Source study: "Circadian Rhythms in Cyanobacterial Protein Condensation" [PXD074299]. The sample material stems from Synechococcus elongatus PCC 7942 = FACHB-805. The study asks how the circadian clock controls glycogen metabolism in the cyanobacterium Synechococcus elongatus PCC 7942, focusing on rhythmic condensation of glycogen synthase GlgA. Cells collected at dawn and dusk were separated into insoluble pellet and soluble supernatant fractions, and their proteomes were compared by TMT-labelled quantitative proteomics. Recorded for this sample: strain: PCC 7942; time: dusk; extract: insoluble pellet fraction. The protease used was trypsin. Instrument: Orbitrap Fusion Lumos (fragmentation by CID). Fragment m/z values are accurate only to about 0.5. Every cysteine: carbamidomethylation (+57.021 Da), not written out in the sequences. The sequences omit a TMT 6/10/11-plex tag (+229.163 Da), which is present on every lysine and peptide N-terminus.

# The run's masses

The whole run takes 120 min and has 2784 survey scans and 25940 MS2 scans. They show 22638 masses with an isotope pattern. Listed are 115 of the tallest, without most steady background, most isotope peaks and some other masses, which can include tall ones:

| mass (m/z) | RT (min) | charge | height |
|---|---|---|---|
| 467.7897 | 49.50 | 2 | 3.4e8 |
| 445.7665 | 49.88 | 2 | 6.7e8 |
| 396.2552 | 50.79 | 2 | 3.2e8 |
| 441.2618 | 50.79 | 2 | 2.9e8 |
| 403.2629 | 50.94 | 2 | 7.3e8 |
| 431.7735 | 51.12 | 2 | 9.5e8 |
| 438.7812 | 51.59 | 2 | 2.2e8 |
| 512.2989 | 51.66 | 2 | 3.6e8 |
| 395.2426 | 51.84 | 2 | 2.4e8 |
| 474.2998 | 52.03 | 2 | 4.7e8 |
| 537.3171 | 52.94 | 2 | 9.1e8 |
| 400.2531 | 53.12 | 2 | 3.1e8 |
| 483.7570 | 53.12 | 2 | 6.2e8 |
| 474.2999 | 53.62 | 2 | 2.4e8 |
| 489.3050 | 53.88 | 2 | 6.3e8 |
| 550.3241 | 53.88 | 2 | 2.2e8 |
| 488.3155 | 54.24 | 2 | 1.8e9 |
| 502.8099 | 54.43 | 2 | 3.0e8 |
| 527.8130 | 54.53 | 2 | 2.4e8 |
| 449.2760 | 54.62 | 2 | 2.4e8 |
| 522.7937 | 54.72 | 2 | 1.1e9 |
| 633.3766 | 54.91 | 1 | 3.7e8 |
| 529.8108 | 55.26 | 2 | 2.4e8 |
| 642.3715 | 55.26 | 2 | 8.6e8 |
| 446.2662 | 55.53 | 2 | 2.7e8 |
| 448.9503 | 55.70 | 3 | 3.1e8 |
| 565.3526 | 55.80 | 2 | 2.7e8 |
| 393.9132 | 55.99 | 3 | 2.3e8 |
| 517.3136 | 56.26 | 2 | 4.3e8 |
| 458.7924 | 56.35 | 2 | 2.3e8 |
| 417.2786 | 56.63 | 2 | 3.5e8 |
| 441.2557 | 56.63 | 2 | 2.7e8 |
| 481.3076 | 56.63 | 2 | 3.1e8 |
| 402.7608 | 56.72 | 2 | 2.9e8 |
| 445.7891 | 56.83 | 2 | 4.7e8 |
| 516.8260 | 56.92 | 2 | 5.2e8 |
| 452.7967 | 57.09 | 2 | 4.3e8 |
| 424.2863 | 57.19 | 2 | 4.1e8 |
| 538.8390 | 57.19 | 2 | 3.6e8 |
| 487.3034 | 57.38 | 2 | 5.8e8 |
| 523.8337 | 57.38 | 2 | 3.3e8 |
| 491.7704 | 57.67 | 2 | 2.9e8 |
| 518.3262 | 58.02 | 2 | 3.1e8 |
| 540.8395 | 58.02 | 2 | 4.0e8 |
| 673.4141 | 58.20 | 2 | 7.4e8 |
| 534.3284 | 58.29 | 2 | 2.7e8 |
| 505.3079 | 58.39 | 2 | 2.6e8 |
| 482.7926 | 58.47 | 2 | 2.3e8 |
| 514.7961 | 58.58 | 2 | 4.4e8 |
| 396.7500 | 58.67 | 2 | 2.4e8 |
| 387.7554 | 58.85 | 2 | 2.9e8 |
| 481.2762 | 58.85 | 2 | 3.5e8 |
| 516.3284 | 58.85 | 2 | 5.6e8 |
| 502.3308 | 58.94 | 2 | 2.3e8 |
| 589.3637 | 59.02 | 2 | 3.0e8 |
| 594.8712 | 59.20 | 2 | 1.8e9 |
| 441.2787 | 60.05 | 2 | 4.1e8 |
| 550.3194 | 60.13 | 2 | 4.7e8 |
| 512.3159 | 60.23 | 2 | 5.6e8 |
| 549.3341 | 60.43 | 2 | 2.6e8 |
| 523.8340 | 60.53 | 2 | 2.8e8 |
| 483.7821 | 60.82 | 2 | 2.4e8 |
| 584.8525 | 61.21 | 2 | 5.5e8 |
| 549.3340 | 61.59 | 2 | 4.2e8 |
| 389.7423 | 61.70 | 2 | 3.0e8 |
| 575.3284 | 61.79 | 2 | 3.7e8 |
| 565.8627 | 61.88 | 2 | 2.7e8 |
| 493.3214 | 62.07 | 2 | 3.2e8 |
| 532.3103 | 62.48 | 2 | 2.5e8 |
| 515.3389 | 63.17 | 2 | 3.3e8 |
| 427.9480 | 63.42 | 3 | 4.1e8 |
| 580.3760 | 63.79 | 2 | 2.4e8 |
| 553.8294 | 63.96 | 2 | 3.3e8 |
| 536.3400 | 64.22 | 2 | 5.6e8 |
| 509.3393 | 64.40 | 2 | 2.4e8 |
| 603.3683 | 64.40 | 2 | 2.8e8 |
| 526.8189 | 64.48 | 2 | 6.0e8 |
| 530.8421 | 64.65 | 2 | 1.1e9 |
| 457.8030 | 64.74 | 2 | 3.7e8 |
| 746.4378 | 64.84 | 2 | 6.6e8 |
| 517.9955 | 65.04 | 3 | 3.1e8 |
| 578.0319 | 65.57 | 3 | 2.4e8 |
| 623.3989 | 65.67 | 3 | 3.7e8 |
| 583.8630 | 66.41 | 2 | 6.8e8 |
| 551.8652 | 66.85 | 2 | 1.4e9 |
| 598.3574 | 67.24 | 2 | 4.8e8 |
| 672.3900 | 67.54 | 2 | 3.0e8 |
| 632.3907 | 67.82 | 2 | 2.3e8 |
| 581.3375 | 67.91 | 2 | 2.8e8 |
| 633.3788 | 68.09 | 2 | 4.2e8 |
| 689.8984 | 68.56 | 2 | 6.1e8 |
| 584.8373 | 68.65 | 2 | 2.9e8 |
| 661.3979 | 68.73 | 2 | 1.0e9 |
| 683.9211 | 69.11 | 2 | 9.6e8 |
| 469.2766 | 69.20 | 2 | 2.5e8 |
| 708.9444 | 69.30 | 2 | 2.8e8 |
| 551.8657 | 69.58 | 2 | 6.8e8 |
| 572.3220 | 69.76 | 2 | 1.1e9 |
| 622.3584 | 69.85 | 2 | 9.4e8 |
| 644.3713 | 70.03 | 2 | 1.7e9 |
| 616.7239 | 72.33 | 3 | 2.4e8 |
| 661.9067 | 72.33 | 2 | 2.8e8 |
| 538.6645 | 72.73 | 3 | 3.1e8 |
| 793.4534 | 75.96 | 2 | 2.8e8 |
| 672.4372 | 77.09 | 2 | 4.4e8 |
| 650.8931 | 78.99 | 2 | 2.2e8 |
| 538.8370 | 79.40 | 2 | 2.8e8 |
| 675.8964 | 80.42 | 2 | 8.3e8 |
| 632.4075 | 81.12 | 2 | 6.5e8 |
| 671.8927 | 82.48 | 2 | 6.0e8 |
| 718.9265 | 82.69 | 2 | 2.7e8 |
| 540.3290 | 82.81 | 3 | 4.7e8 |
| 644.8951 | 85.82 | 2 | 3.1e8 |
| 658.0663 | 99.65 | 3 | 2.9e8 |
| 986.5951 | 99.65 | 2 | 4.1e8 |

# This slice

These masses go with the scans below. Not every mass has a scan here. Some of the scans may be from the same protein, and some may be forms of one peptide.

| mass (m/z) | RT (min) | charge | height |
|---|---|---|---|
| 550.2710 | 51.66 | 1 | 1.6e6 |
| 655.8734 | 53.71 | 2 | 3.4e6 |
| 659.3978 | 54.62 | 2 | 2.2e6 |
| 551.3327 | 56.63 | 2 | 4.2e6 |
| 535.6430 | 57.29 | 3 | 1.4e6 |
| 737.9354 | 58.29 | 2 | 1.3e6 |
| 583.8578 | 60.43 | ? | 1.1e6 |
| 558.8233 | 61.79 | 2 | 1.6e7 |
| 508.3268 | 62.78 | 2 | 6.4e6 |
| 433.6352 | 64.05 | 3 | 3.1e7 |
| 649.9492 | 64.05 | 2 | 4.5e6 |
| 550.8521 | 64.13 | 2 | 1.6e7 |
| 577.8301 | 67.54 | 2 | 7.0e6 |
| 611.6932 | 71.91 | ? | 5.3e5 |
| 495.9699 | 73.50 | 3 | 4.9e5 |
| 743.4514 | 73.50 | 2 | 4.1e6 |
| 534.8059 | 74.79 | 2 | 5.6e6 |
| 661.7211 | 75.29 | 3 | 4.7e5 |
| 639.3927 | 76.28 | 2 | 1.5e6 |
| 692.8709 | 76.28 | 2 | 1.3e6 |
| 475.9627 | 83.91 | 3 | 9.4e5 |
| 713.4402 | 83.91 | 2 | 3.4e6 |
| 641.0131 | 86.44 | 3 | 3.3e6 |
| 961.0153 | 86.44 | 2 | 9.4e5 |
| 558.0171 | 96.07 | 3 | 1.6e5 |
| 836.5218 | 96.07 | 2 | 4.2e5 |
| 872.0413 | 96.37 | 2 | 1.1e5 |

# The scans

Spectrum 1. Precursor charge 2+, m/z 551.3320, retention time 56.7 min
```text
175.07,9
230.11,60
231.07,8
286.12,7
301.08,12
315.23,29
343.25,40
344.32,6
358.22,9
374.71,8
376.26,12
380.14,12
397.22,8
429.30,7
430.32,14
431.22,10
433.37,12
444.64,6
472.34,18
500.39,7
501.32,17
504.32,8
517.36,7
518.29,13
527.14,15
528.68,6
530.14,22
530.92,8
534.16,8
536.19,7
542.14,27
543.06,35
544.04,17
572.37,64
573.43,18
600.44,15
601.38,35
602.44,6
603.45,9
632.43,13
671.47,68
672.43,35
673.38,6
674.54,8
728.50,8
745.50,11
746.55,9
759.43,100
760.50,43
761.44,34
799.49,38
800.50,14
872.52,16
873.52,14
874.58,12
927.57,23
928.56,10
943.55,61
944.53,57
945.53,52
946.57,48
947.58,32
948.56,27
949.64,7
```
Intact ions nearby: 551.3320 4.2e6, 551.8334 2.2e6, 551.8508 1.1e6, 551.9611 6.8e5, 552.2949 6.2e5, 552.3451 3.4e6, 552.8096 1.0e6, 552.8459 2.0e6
Marked peaks: 175.07 y1 | 431.22 y3 | 601.38 y5 | 672.43 y6 | 759.43 y7 | 380.14 y7²⁺ | 343.25 b1 | 430.32 b2 | 501.32 b3 | 572.37 b4 | 671.47 b5 | 799.49 b6 | 927.57 b7 | 286.12 y2-NH3 | 315.23 a1 | 573.43 b4+i | 602.44 y5+i | 673.38 y6+i | 760.50 y7+i | 800.50 b6+i | 928.56 b7+i
Peptide call: ISAAVQQR (prob. 99%)
Source protein: NAD(P)H-quinone oxidoreductase subunit 1 (ndhA, Q31NJ6)

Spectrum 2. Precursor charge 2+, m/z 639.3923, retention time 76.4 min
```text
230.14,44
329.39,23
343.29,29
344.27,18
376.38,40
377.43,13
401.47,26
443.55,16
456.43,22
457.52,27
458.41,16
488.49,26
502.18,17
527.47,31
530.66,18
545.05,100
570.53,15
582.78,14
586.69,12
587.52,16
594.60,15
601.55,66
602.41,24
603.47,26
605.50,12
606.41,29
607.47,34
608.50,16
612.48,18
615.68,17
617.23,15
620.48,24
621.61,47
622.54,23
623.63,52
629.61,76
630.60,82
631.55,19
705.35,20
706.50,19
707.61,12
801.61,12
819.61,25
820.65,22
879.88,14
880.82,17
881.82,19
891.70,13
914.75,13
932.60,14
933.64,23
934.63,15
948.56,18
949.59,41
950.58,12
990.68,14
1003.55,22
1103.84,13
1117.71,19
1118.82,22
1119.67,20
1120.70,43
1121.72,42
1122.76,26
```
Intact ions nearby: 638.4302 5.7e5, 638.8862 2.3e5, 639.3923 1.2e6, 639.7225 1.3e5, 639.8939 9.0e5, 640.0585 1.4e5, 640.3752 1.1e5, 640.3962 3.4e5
Marked peaks: 949.59 y8 | 329.39 b1 | 606.41 b3 | 705.35 b4 | 891.70 b6 | 990.68 b7 | 1103.84 b8 | 932.60 y8-NH3 | 630.60 p-H2O²⁺ | 950.58 y8+i
Peptide call: VNYVSVVLR (prob. 90%)
Source protein: DEAD/DEAH box helicase-like (Synpcc7942_1065, Q31PC4)

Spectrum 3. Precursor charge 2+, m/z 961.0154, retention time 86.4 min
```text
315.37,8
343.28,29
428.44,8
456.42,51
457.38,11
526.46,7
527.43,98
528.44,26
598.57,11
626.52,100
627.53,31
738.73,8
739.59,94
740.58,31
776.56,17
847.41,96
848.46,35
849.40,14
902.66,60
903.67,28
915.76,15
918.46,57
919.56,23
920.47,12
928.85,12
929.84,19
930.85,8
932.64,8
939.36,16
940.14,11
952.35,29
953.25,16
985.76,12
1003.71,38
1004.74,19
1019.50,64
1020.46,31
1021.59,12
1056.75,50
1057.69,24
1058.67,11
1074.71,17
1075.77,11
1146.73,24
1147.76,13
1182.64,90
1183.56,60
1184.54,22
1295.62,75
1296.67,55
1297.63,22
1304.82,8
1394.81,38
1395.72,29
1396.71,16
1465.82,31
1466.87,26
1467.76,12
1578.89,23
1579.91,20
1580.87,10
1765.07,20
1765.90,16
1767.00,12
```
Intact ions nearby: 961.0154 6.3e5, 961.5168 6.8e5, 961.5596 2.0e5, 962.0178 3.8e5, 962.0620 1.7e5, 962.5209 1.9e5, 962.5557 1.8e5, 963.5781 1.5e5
Marked peaks: 847.41 y7 | 918.46 y8 | 1019.50 y9 | 1182.64 y10 | 1295.62 y11 | 1394.81 y12 | 1465.82 y13 | 1578.89 y14 | 343.28 b1 | 456.42 b2 | 527.43 b3 | 626.52 b4 | 739.59 b5 | 902.66 b6 | 1003.71 b7 | 1074.71 b8 | 985.76 b7-H2O | 1056.75 b8-H2O | 315.37 a1 | 428.44 a2 | 598.57 a4 | 952.35 p-H2O²⁺ | 457.38 b2+i | 528.44 b3+i | 627.53 b4+i | 740.58 b5+i | 848.46 y7+i | 903.67 b6+i | 919.56 y8+i | 1004.74 b7+i | 1020.46 y9+i | 1057.69 b8-H2O+i | 1075.77 b8+i | 1183.56 y10+i | 1296.67 y11+i | 1395.72 y12+i | 1466.87 y13+i | 1579.91 y14+i
Peptide call: LLAVLYTAPTCGPCR (prob. 99%)
Source protein: Thioredoxin reductase (Synpcc7942_0623, Q31QL4)

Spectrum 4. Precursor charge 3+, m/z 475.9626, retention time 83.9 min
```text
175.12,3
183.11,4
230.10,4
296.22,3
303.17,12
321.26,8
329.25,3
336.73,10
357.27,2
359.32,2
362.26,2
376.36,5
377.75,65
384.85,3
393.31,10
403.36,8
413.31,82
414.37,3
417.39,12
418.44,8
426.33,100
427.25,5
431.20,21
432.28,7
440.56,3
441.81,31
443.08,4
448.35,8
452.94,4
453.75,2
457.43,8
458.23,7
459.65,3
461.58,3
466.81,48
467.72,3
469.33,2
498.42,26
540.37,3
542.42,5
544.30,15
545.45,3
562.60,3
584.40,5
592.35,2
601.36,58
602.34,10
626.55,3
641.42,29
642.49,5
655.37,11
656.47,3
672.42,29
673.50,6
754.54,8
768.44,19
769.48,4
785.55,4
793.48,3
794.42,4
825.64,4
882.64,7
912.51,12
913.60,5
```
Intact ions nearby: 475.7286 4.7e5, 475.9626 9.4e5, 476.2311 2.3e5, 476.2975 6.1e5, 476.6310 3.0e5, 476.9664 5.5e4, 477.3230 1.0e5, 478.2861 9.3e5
Marked peaks: 175.12 y1 | 303.17 y2 | 431.20 y3 | 544.30 y4 | 601.36 y5 | 672.42 y6 | 336.73 y6²⁺ | 785.55 y7 | 393.31 y7²⁺ | 641.42 b4 | 321.26 b4²⁺ | 754.54 b5 | 377.75 b5²⁺ | 825.64 b6 | 413.31 b6²⁺ | 882.64 b7 | 441.81 b7²⁺ | 498.42 b8²⁺ | 655.37 y6-NH3 | 768.44 y7-NH3 | 432.28 y3+i | 545.45 y4+i | 602.34 y5+i | 642.49 b4+i | 656.47 y6-NH3+i | 673.50 y6+i | 769.48 y7-NH3+i
Peptide call: LAQVLAGLQQR (prob. 99%)
Source protein: ATP synthase gamma chain (atpG, Q31RF0)

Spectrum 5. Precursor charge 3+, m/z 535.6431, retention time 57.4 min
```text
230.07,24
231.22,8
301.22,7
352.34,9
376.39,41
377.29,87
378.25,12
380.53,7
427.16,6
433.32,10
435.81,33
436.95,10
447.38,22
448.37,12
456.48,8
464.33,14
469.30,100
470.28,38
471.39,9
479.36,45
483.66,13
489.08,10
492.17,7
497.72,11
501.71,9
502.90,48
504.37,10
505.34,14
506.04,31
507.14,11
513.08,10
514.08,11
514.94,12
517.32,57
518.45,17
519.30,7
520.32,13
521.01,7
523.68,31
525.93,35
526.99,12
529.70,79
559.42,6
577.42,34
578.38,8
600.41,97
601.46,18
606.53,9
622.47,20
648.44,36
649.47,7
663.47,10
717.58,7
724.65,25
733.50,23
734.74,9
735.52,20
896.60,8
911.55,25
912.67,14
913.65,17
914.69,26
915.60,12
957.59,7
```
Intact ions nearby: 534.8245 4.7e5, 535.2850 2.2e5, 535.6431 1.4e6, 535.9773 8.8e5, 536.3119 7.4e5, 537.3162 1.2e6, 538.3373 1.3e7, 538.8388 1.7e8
Marked peaks: 376.39 y1 | 433.32 y2 | 520.32 y3 | 577.42 y4 | 648.44 y5 | 735.52 y6 | 733.50 b4 | 435.81 b5²⁺ | 957.59 b6 | 479.36 b6²⁺ | 514.94 b7²⁺ | 559.42 y4-H2O | 506.04 b7-H2O²⁺ | 606.53 b10-H2O²⁺ | 529.70 p-H2O³⁺ | 578.38 y4+i | 649.47 y5+i
Peptide call: YLVQHSAGSGK (prob. 99%)
Source protein: DEAD/DEAH box helicase-like (Synpcc7942_1065, Q31PC4)

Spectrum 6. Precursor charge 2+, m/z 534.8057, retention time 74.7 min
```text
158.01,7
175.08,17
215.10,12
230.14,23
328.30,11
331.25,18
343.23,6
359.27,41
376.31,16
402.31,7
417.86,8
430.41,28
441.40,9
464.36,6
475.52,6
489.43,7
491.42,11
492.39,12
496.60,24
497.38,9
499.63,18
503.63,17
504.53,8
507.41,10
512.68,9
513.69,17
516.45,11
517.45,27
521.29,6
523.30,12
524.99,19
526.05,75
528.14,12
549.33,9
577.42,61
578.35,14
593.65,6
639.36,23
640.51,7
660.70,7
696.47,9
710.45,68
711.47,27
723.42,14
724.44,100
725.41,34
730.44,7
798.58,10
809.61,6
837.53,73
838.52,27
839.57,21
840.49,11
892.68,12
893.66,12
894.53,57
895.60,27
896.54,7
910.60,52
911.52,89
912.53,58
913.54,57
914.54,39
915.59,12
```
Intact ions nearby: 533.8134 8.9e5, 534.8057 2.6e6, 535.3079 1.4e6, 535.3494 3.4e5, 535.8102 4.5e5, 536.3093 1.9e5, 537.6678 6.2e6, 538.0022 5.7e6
Marked peaks: 175.08 y1 | 492.39 y4 | 639.36 y5 | 710.45 y6 | 359.27 b1 | 430.41 b2 | 577.42 b3 | 724.44 b4 | 837.53 b5 | 894.53 b6 | 331.25 a1 | 402.31 a2 | 549.33 a3 | 696.47 a4 | 809.61 a5 | 526.05 p-H2O²⁺ | 578.35 b3+i | 640.51 y5+i | 711.47 y6+i | 725.41 b4+i | 838.52 b5+i | 895.60 b6+i
Peptide call: EAFFLGR (prob. 99%)
Source protein: Uncharacterized protein (Synpcc7942_0867, Q31PX2)

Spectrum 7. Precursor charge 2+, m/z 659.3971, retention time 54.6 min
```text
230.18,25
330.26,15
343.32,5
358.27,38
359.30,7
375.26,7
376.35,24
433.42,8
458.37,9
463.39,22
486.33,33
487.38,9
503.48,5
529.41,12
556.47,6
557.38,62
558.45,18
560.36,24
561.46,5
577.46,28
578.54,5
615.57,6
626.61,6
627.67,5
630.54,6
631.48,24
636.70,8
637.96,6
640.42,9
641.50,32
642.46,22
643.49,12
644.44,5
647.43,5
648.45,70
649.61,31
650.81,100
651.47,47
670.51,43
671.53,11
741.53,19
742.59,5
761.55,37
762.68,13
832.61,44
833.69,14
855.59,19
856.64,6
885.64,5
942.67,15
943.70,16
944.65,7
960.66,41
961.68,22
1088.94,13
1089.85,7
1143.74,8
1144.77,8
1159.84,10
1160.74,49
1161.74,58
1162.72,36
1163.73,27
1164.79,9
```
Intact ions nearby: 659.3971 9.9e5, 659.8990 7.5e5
Marked peaks: 376.35 y1 | 463.39 y2 | 577.46 y3 | 648.45 y4 | 761.55 y5 | 832.61 y6 | 960.66 y7 | 358.27 b1 | 486.33 b2 | 557.38 b3 | 670.51 b4 | 741.53 b5 | 855.59 b6 | 560.36 y3-NH3 | 630.54 y4-H2O | 631.48 y4-NH3 | 943.70 y7-NH3 | 330.26 a1 | 458.37 a2 | 529.41 a3 | 942.67 b7 or y7-H2O | 650.81 p-H2O²⁺ | 487.38 b2+i | 558.45 b3+i | 561.46 y3-NH3+i | 578.54 y3+i | 649.61 y4+i | 671.53 b4+i | 742.59 b5+i | 762.68 y5+i | 833.69 y6+i | 856.64 b6+i | 944.65 y7-NH3+i | 961.68 y7+i
Peptide call: QQAIANSK (prob. 99%)
Source protein: DEAD/DEAH box helicase-like (Synpcc7942_1065, Q31PC4)

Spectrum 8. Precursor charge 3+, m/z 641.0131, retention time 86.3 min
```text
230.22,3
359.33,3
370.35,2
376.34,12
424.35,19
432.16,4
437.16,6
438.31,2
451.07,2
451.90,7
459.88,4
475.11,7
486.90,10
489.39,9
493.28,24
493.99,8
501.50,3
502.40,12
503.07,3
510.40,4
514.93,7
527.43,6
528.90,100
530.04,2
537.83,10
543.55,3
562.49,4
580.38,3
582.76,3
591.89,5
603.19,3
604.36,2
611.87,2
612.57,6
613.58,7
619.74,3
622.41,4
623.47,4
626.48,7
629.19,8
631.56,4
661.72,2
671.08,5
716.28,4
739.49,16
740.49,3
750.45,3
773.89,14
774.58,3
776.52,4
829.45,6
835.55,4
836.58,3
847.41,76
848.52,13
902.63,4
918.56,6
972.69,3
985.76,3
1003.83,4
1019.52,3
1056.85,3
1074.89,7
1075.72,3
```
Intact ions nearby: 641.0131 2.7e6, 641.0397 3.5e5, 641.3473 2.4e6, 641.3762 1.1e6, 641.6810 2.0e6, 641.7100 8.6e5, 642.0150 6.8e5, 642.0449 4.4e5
Same neutral mass as scan 3, at another charge and at about the same time. Shared peaks include that scan's b3, b4, b5, b6, b7, y7, y8 and y9.
Marked peaks: 432.16 y3 | 489.39 y4 | 750.45 y6 | 847.41 y7 | 424.35 y7²⁺ | 918.56 y8 | 459.88 y8²⁺ | 1019.52 y9 | 591.89 y10²⁺ | 527.43 b3 | 626.48 b4 | 739.49 b5 | 902.63 b6 | 1003.83 b7 | 502.40 b7²⁺ | 537.83 b8²⁺ | 493.28 b7-H2O²⁺ | 528.90 b8-H2O²⁺ | 740.49 b5+i | 848.52 y7+i
Peptide call: LLAVLYTAPTCGPCR (prob. 99%)
Source protein: Thioredoxin reductase (Synpcc7942_0623, Q31QL4)

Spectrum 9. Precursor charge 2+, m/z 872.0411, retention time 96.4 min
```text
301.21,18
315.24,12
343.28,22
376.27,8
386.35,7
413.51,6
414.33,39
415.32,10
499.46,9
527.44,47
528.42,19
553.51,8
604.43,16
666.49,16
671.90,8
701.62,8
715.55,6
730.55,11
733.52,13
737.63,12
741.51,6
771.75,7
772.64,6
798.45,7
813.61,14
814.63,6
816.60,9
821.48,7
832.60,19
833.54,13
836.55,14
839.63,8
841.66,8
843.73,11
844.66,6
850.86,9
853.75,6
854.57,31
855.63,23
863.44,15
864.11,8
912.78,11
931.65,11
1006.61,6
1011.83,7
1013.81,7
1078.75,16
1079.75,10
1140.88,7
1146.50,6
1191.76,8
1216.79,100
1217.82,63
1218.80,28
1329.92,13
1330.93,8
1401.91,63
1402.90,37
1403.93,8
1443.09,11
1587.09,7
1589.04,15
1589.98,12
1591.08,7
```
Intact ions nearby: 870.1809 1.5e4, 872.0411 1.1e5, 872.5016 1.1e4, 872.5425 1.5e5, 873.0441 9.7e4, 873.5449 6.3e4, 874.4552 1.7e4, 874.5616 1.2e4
Marked peaks: 730.55 y6 | 843.73 y7 | 1006.61 y8 | 1216.79 y10 | 1329.92 y11 | 1443.09 y12 | 301.21 b1 | 414.33 b2 | 527.44 b3 | 737.63 b5 | 1013.81 b7 | 386.35 a2 | 499.46 a3 | 415.32 b2+i | 528.42 b3+i | 844.66 y7+i | 1217.82 y10+i | 1330.93 y11+i
Peptide call: ALLPLYLSNQLLR (prob. 99%)
Source protein: ATP synthase gamma chain (atpG, Q31RF0)

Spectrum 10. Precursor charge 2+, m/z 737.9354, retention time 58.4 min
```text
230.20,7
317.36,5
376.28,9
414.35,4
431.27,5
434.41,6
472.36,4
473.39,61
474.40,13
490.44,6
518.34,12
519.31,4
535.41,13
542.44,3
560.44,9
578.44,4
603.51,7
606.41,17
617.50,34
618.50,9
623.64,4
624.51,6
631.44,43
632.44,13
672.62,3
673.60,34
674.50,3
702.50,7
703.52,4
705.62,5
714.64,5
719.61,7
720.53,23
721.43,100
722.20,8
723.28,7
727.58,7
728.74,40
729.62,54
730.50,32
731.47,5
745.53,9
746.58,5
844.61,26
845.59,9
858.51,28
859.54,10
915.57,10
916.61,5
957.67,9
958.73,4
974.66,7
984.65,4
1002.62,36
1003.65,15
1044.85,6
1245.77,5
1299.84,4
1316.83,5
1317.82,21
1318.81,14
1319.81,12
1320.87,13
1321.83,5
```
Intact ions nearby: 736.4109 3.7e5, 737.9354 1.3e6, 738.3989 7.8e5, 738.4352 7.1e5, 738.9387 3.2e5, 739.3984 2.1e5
Marked peaks: 376.28 y1 | 473.39 y2 | 560.44 y3 | 617.50 y4 | 745.53 y5 | 844.61 y6 | 957.67 y7 | 317.36 b1 | 431.27 b2 | 518.34 b3 | 631.44 b4 | 858.51 b6 | 915.57 b7 | 1002.62 b8 | 542.44 y3-H2O | 727.58 y5-H2O | 414.35 b2-NH3 | 984.65 b8-H2O | 490.44 a3 | 603.51 a4 | 702.50 a5 | 974.66 a8 | 728.74 p-H2O²⁺ | 474.40 y2+i | 519.31 b3+i | 618.50 y4+i | 632.44 b4+i | 746.58 y5+i | 845.59 y6+i | 859.54 b6+i | 916.61 b7+i | 958.73 y7+i | 1003.65 b8+i
Peptide call: SNSLVQGSPK (prob. 99%)
Source protein: YHS domain protein (Synpcc7942_1871, Q31M18)

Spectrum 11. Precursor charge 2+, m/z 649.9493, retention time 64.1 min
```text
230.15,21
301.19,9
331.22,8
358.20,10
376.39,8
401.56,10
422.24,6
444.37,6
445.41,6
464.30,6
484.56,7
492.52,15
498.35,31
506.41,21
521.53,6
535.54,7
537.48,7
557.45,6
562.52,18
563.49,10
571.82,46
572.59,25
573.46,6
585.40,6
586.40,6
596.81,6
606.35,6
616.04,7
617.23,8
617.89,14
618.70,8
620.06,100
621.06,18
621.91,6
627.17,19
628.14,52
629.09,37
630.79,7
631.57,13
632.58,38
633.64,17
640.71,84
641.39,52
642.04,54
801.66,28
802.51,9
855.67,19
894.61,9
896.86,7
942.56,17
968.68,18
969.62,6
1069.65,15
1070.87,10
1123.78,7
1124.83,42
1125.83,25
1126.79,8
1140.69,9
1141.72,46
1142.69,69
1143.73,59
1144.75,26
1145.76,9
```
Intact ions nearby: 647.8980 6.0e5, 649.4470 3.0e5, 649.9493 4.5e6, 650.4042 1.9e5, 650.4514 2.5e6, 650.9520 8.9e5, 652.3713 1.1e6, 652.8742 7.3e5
Marked peaks: 498.35 y4 | 855.67 y5 | 968.68 y6 | 331.22 b1 | 444.37 b2 | 801.66 b3 | 506.41 b5²⁺ | 1124.83 b6 | 640.71 p-H2O²⁺ | 802.51 b3+i | 969.62 y6+i | 1125.83 b6+i
Peptide call: TLKPILR (prob. 99%)
Source protein: Thioredoxin reductase (Synpcc7942_0623, Q31QL4)

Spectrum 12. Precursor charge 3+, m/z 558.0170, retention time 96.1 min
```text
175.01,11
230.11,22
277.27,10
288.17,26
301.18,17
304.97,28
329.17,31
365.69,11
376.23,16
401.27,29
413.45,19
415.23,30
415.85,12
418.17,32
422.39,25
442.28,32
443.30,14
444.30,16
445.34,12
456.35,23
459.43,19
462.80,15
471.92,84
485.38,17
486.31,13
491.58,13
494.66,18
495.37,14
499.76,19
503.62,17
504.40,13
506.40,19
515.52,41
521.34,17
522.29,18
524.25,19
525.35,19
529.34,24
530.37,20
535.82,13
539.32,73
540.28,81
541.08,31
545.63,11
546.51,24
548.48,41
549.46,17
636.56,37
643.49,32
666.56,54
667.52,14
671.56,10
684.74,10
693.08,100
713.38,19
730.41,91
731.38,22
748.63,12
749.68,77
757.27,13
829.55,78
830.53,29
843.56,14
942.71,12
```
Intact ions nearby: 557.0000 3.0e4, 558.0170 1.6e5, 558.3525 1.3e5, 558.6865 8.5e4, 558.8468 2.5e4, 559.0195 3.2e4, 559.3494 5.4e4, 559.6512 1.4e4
Compared with scan 9, this peptide measures about 71.04 Da lighter. Shared peaks include that scan's y6 and y7. Moved by the same mass: scan 9's b3 to 456.35 (b2 here), b5 to 666.56 (b4 here), b7 to 942.71 (b6 here).
Marked peaks: 175.01 y1 | 288.17 y2 | 401.27 y3 | 529.34 y4 | 643.49 y5 | 730.41 y6 | 365.69 y6²⁺ | 843.56 y7 | 422.39 y7²⁺ | 456.35 b2 | 666.56 b4 | 829.55 b5 | 942.71 b6 | 471.92 b6²⁺ | 515.52 b7²⁺ | 636.56 b9²⁺ | 693.08 b10²⁺ | 749.68 b11²⁺ | 713.38 y6-NH3 | 667.52 b4+i | 731.38 y6+i | 830.53 b5+i
Peptide call: LLPLYLSNQLLR (prob. 99%)
Source protein: ATP synthase gamma chain (atpG, Q31RF0)

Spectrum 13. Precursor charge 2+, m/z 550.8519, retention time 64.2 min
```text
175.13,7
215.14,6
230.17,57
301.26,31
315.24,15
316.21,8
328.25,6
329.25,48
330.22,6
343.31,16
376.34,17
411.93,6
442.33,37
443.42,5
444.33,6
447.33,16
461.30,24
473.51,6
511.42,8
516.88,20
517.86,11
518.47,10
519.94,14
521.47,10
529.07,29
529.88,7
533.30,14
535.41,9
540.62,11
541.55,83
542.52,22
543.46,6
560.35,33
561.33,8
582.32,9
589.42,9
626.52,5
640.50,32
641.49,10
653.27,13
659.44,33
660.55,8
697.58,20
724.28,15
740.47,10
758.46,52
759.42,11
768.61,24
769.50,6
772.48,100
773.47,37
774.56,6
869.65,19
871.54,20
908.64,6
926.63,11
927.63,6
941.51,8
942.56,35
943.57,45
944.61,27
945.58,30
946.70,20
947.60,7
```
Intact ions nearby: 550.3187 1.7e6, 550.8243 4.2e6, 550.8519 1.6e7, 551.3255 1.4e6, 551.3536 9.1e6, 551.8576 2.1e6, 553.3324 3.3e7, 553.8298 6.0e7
Marked peaks: 175.13 y1 | 461.30 y5 | 560.35 y6 | 659.44 y7 | 772.48 y8 | 329.25 b1 | 442.33 b2 | 640.50 b4 | 697.58 b5 | 768.61 b6 | 869.65 b7 | 926.63 b8 | 215.14 y2-NH3 | 315.24 y3-H2O | 444.33 y5-NH3 | 908.64 b8-H2O | 301.26 a1 | 561.33 y6+i | 641.49 b4+i | 660.55 y7+i | 769.50 b6+i | 773.47 y8+i | 927.63 b8+i
Peptide call: VLVVGATGR (prob. 99%)
Source protein: Nucleoside-diphosphate-sugar epimerases-like (Synpcc7942_0501, Q31QY6)

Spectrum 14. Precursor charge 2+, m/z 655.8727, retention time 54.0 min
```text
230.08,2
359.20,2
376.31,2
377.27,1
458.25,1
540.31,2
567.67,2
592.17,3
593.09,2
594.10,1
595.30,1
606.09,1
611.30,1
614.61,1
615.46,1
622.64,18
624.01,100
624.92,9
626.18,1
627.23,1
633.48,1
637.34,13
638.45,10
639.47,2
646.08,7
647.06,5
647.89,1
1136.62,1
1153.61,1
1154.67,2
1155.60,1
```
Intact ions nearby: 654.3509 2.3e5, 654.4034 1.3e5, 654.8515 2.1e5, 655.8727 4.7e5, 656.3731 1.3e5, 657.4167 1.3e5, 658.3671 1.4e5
Marked peaks: no assignments
Peptide call: EVQM(ox)TTK (prob. 90%)
Source protein: DEAD/DEAH box helicase-like (Synpcc7942_1065, Q31PC4)

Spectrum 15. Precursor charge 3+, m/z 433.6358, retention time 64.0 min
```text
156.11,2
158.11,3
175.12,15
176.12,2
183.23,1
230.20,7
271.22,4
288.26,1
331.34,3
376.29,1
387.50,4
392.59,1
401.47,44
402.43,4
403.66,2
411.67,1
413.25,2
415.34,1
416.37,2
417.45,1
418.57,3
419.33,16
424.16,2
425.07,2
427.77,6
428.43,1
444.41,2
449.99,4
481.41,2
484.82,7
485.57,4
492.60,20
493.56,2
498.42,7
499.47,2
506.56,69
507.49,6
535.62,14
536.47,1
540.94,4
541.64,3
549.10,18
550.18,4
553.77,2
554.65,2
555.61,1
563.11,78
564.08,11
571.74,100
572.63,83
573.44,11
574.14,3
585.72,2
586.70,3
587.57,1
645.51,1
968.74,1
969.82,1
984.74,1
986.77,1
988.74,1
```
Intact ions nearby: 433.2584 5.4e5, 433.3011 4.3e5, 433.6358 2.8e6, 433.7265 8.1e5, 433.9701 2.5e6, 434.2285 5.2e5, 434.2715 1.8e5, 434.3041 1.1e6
The same neutral mass as scan 11, in a different charge state and at about the same time. Shared peaks include scan 11's b1, b2, b5²⁺ and y4.
Marked peaks: 175.12 y1 | 401.47 y3 | 498.42 y4 | 484.82 y6²⁺ | 331.34 b1 | 444.41 b2 | 449.99 b4²⁺ | 506.56 b5²⁺ | 563.11 b6²⁺ | 158.11 y1-NH3 | 271.22 y2-NH3 | 419.33 y5-H2O²⁺ | 402.43 y3+i | 499.47 y4+i
Peptide call: TLKPILR (prob. 99%)
Source protein: Thioredoxin reductase (Synpcc7942_0623, Q31QL4)

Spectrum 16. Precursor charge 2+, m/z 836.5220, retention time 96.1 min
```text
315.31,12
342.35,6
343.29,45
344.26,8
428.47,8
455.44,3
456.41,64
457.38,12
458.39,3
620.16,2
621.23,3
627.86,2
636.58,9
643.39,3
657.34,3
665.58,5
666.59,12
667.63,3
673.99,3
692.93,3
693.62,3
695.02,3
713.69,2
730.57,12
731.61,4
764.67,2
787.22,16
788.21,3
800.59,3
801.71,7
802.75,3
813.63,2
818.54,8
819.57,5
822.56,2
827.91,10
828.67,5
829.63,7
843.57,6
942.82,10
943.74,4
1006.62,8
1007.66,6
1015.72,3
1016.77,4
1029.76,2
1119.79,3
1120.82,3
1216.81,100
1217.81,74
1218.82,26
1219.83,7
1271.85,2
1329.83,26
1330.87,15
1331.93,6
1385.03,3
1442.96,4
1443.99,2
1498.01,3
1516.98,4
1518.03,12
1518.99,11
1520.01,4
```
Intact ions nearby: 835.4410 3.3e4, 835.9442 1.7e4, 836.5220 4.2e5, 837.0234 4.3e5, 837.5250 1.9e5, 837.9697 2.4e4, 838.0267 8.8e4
Same neutral mass as scan 12, at another charge and at about the same time. Shared peaks include that scan's b2, b4, b5, b6, y5, y6 and y7.
Marked peaks: 643.39 y5 | 730.57 y6 | 843.57 y7 | 1006.62 y8 | 1119.79 y9 | 1216.81 y10 | 1329.83 y11 | 665.58 y11²⁺ | 343.29 b1 | 456.41 b2 | 666.59 b4 | 829.63 b5 | 942.82 b6 | 1029.76 b7 | 1271.85 b9 | 1385.03 b10 | 1498.01 b11 | 315.31 a1 | 428.47 a2 | 801.71 a5 | 827.91 p-H2O²⁺ | 457.38 b2+i | 667.63 b4+i | 731.61 y6+i | 943.74 b6+i | 1007.66 y8+i | 1120.82 y9+i | 1217.81 y10+i | 1330.87 y11+i
Peptide call: LLPLYLSNQLLR (prob. 99%)
Source protein: ATP synthase gamma chain (atpG, Q31RF0)

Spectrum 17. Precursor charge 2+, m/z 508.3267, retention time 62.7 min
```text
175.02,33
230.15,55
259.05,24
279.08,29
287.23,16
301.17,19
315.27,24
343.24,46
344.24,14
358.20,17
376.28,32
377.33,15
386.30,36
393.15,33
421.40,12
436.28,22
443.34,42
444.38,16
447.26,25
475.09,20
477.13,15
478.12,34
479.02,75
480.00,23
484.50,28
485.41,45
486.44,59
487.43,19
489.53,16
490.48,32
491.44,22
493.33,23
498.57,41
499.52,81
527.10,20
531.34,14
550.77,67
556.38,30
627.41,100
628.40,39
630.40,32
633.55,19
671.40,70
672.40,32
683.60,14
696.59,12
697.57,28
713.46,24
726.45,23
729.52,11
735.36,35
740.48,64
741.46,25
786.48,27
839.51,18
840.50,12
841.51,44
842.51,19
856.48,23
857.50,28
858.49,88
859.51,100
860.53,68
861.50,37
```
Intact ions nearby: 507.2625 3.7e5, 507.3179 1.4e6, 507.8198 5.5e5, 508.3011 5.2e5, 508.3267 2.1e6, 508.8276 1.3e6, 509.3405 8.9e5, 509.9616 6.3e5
Marked peaks: 175.02 y1 | 531.34 y5 | 630.40 y6 | 729.52 y7 | 287.23 b1 | 386.30 b2 | 485.41 b3 | 556.38 b4 | 627.41 b5 | 740.48 b6 | 841.51 b7 | 358.20 a2 | 259.05 y2-NH3 or a1 | 499.52 p-H2O²⁺ | 628.40 b5+i | 741.46 b6+i | 842.51 b7+i
Peptide call: GVVAAITR (prob. 99%)
Source protein: DEAD/DEAH box helicase-like (Synpcc7942_1065, Q31PC4)

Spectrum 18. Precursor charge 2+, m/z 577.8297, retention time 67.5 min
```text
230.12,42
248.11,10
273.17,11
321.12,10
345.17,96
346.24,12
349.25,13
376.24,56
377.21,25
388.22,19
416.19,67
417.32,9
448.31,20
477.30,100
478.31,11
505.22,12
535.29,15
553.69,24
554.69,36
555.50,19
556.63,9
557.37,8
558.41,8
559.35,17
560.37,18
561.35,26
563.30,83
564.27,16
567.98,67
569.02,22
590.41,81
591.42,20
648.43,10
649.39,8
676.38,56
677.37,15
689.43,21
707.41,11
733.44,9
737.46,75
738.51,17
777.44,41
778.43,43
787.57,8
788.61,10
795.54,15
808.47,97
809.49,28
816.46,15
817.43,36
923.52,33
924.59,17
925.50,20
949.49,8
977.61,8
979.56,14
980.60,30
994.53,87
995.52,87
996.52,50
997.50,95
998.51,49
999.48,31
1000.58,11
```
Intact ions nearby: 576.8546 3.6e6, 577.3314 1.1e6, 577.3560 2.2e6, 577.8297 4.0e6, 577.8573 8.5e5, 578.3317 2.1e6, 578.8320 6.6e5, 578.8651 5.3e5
Marked peaks: 707.41 y5 | 778.43 y6 | 448.31 b2 | 561.35 b3 | 689.43 b4 | 817.43 b5 | 980.60 b6 | 321.12 y2-NH3 | 349.25 a1
Peptide call: FALQQYR (prob. 90%)
Source protein: Uncharacterized protein (Synpcc7942_0867, Q31PX2)

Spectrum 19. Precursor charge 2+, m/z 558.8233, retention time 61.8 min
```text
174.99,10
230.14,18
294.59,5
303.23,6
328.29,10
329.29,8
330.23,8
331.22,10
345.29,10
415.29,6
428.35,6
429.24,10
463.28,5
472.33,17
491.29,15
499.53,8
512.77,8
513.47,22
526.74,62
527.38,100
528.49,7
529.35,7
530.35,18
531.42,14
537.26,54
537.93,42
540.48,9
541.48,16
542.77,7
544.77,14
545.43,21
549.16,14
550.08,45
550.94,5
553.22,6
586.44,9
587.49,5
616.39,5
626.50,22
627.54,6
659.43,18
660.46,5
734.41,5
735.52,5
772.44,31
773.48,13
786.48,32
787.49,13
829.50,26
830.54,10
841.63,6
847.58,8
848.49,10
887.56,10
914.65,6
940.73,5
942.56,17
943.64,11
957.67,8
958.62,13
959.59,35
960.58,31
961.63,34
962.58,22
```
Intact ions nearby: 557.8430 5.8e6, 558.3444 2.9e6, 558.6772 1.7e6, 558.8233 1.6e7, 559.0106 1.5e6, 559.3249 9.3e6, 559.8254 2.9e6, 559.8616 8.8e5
Marked peaks: 345.29 y3 | 626.50 y6 | 786.48 y7 | 331.22 b1 | 491.29 b2 | 659.43 b4 | 772.44 b5 | 829.50 b6 | 942.56 b7 | 328.29 y3-NH3 | 303.23 a1 | 463.28 a2 | 914.65 a7 | 550.08 p-H2O²⁺ | 627.54 y6+i | 660.46 b4+i | 773.48 b5+i | 787.49 y7+i | 830.54 b6+i | 943.64 b7+i
Peptide call: TCPAIGLR (prob. 99%)
Source protein: Malonyl CoA-acyl carrier protein transacylase (Synpcc7942_1456, Q31N83)

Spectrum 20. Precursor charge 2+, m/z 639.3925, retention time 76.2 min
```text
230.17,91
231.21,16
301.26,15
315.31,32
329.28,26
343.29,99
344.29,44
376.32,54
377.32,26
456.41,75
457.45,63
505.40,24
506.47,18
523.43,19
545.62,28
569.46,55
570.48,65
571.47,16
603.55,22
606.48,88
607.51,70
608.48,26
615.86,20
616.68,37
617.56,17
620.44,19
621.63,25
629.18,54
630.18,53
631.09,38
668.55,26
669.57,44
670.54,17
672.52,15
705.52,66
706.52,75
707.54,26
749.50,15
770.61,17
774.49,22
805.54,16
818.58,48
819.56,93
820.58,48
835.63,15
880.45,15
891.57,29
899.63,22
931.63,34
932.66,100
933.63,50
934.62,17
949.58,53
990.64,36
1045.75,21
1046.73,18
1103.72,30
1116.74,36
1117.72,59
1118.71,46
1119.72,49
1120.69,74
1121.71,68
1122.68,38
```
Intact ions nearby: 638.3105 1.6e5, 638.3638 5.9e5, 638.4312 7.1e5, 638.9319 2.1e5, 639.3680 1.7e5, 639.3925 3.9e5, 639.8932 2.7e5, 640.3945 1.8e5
Same precursor as scan 2 and at about the same time. The peaks in common include scan 2's b1, b3, b4, b6, b7, b8 and y8.
Marked peaks: 672.52 y6 | 835.63 y7 | 949.58 y8 | 329.28 b1 | 606.48 b3 | 705.52 b4 | 891.57 b6 | 990.64 b7 | 1103.72 b8 | 774.49 b5-H2O | 301.26 a1
Peptide call: VNYVSVVLR (prob. 99%)
Source protein: DEAD/DEAH box helicase-like (Synpcc7942_1065, Q31PC4)

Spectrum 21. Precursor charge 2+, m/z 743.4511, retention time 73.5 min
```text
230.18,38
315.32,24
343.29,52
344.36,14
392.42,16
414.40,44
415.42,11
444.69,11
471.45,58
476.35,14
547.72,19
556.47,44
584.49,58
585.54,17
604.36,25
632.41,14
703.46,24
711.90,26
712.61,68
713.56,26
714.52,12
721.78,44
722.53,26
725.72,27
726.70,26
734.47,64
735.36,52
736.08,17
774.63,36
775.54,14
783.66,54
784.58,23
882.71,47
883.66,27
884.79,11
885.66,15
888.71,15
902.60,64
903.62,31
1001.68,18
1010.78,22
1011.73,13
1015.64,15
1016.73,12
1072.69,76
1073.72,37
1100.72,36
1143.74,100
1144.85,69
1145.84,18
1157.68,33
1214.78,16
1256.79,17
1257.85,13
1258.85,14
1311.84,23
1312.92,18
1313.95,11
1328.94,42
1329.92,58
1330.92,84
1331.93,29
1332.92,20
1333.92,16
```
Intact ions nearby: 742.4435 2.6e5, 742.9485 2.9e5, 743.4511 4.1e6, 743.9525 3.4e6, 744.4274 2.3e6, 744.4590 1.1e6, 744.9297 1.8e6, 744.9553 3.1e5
Marked peaks: 476.35 y4 | 604.36 y5 | 703.46 y6 | 774.63 y7 | 902.60 y8 | 1015.64 y9 | 1072.69 y10 | 1143.74 y11 | 343.29 b1 | 414.40 b2 | 471.45 b3 | 584.49 b4 | 712.61 b5 | 783.66 b6 | 882.71 b7 | 1010.78 b8 | 1311.84 b11 | 315.32 a1 | 556.47 a4 | 734.47 p-H2O²⁺ | 415.42 b2+i | 585.54 b4+i | 713.56 b5+i | 775.54 y7+i | 784.58 b6+i | 883.66 b7+i | 903.62 y8+i | 1011.73 b8+i | 1016.73 y9+i | 1073.72 y10+i | 1144.85 y11+i | 1312.92 b11+i
Peptide call: LAGIQAVQTLSR (prob. 99%)
Source protein: DEAD/DEAH box helicase-like (Synpcc7942_1065, Q31PC4)

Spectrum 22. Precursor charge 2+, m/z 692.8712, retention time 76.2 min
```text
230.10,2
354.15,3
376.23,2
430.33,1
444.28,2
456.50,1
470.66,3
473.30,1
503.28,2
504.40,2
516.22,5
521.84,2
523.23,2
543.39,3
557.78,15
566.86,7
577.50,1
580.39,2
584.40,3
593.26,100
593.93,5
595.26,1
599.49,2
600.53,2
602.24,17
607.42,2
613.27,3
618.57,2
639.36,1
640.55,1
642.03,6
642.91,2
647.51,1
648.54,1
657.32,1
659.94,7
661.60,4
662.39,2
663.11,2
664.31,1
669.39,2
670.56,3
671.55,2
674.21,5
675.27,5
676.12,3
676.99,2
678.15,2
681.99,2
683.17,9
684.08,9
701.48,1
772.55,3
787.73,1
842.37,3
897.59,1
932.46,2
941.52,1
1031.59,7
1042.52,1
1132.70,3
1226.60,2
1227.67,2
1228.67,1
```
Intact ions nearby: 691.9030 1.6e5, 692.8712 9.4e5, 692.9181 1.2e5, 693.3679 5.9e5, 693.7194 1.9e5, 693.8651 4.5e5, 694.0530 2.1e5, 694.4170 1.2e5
Marked peaks: 354.15 y3 | 613.27 y5 | 842.37 y8 | 543.39 b3 | 701.48 b5 | 772.55 b6 | 932.46 b7 | 1031.59 b8 | 1132.70 b9
Peptide call: SLIGTACVTAY (prob. 90%)
Source protein: Diaminopimelate decarboxylase (lysA, Q31RM5)

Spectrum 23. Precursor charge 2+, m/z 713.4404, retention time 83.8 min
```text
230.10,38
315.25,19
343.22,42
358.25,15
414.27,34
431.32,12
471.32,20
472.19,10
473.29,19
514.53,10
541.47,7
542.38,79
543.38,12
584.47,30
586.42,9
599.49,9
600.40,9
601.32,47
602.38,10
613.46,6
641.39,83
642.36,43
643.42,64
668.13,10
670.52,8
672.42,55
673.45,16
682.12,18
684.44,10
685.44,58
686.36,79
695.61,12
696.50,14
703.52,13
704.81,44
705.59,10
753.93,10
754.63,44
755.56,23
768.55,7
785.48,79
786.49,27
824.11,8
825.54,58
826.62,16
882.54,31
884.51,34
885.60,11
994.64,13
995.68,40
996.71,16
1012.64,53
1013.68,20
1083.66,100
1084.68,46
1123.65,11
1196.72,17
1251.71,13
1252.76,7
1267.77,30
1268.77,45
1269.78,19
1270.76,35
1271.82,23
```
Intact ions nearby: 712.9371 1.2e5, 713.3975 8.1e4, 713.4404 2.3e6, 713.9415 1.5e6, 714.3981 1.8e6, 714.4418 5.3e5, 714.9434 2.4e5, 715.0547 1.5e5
The same neutral mass as scan 4, at another charge and at about the same time. Recurring here: scan 4's b4, b5, b6, b7, y3, y5, y6 and y7.
Marked peaks: 431.32 y3 | 601.32 y5 | 672.42 y6 | 785.48 y7 | 884.51 y8 | 1012.64 y9 | 1083.66 y10 | 343.22 b1 | 414.27 b2 | 542.38 b3 | 641.39 b4 | 754.63 b5 | 825.54 b6 | 882.54 b7 | 995.68 b8 | 1123.65 b9 | 1251.71 b10 | 768.55 y7-NH3 | 994.64 y9-H2O | 315.25 a1 | 613.46 a4 | 704.81 p-H2O²⁺ | 543.38 b3+i | 602.38 y5+i | 642.36 b4+i | 673.45 y6+i | 755.56 b5+i | 786.49 y7+i | 826.62 b6+i | 885.60 y8+i | 996.71 b8+i | 1013.68 y9+i | 1084.68 y10+i | 1252.76 b10+i
Peptide call: LAQVLAGLQQR (prob. 99%)
Source protein: ATP synthase gamma chain (atpG, Q31RF0)

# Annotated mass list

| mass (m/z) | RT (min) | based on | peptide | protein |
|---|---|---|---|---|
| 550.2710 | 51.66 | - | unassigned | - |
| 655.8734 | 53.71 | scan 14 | EVQM(ox)TTK | DEAD/DEAH box helicase-like (Q31PC4) |
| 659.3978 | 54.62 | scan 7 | QQAIANSK | DEAD/DEAH box helicase-like (Q31PC4) |
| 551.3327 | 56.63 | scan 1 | ISAAVQQR | ndhA |
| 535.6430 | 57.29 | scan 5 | YLVQHSAGSGK | DEAD/DEAH box helicase-like (Q31PC4) |
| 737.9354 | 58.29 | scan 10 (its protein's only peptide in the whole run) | SNSLVQGSPK | YHS domain protein (Q31M18) (rests on one peptide) |
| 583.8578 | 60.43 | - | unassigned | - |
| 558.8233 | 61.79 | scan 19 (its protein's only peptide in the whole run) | TCPAIGLR | Malonyl CoA-acyl carrier protein transacylase (Q31N83) (rests on one peptide) |
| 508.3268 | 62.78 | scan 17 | GVVAAITR | DEAD/DEAH box helicase-like (Q31PC4) |
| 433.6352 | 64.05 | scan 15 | TLKPILR | Thioredoxin reductase (Q31QL4) |
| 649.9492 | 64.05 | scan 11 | TLKPILR | Thioredoxin reductase (Q31QL4) |
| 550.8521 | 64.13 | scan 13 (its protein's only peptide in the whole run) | VLVVGATGR | Nucleoside-diphosphate-sugar epimerases-like (Q31QY6) (rests on one peptide) |
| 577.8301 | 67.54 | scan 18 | FALQQYR | Uncharacterized protein (Q31PX2) |
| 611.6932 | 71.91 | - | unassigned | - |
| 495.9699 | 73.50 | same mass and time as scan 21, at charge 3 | LAGIQAVQTLSR | DEAD/DEAH box helicase-like (Q31PC4) |
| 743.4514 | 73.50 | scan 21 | LAGIQAVQTLSR | DEAD/DEAH box helicase-like (Q31PC4) |
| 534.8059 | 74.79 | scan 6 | EAFFLGR | Uncharacterized protein (Q31PX2) |
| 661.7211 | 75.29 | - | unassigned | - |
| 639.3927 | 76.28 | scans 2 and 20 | VNYVSVVLR | DEAD/DEAH box helicase-like (Q31PC4) |
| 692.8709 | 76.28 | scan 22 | SLIGTACVTAY | lysA |
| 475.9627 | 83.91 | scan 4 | LAQVLAGLQQR | atpG |
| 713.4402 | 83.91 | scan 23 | LAQVLAGLQQR | atpG |
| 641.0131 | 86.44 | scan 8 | LLAVLYTAPTCGPCR | Thioredoxin reductase (Q31QL4) |
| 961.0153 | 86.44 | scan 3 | LLAVLYTAPTCGPCR | Thioredoxin reductase (Q31QL4) |
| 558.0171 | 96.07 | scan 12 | LLPLYLSNQLLR | atpG |
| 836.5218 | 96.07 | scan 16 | LLPLYLSNQLLR | atpG |
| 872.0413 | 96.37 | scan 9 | ALLPLYLSNQLLR | atpG |

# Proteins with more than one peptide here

- Scans 2, 5, 7, 14, 17, 20 and 21: 6 peptides of DEAD/DEAH box helicase-like (Synpcc7942_1065, Q31PC4). These scans cover residues 204-210, 307-317, 368-375, 698-709, 953-961 and 972-979 of its 1039 residues.
- Scans 3, 8, 11 and 15: 2 peptides of Thioredoxin reductase (Synpcc7942_0623, Q31QL4). These scans cover residues 369-390 of its 459 residues.
- Scans 4, 9, 12, 16 and 23: 3 peptides of ATP synthase gamma chain (atpG, Q31RF0). These scans cover residues 49-59 and 245-257 of its 316 residues.
- Scans 6 and 18: 2 peptides of Uncharacterized protein (Synpcc7942_0867, Q31PX2). These scans cover residues 17-23 and 100-106 of its 111 residues.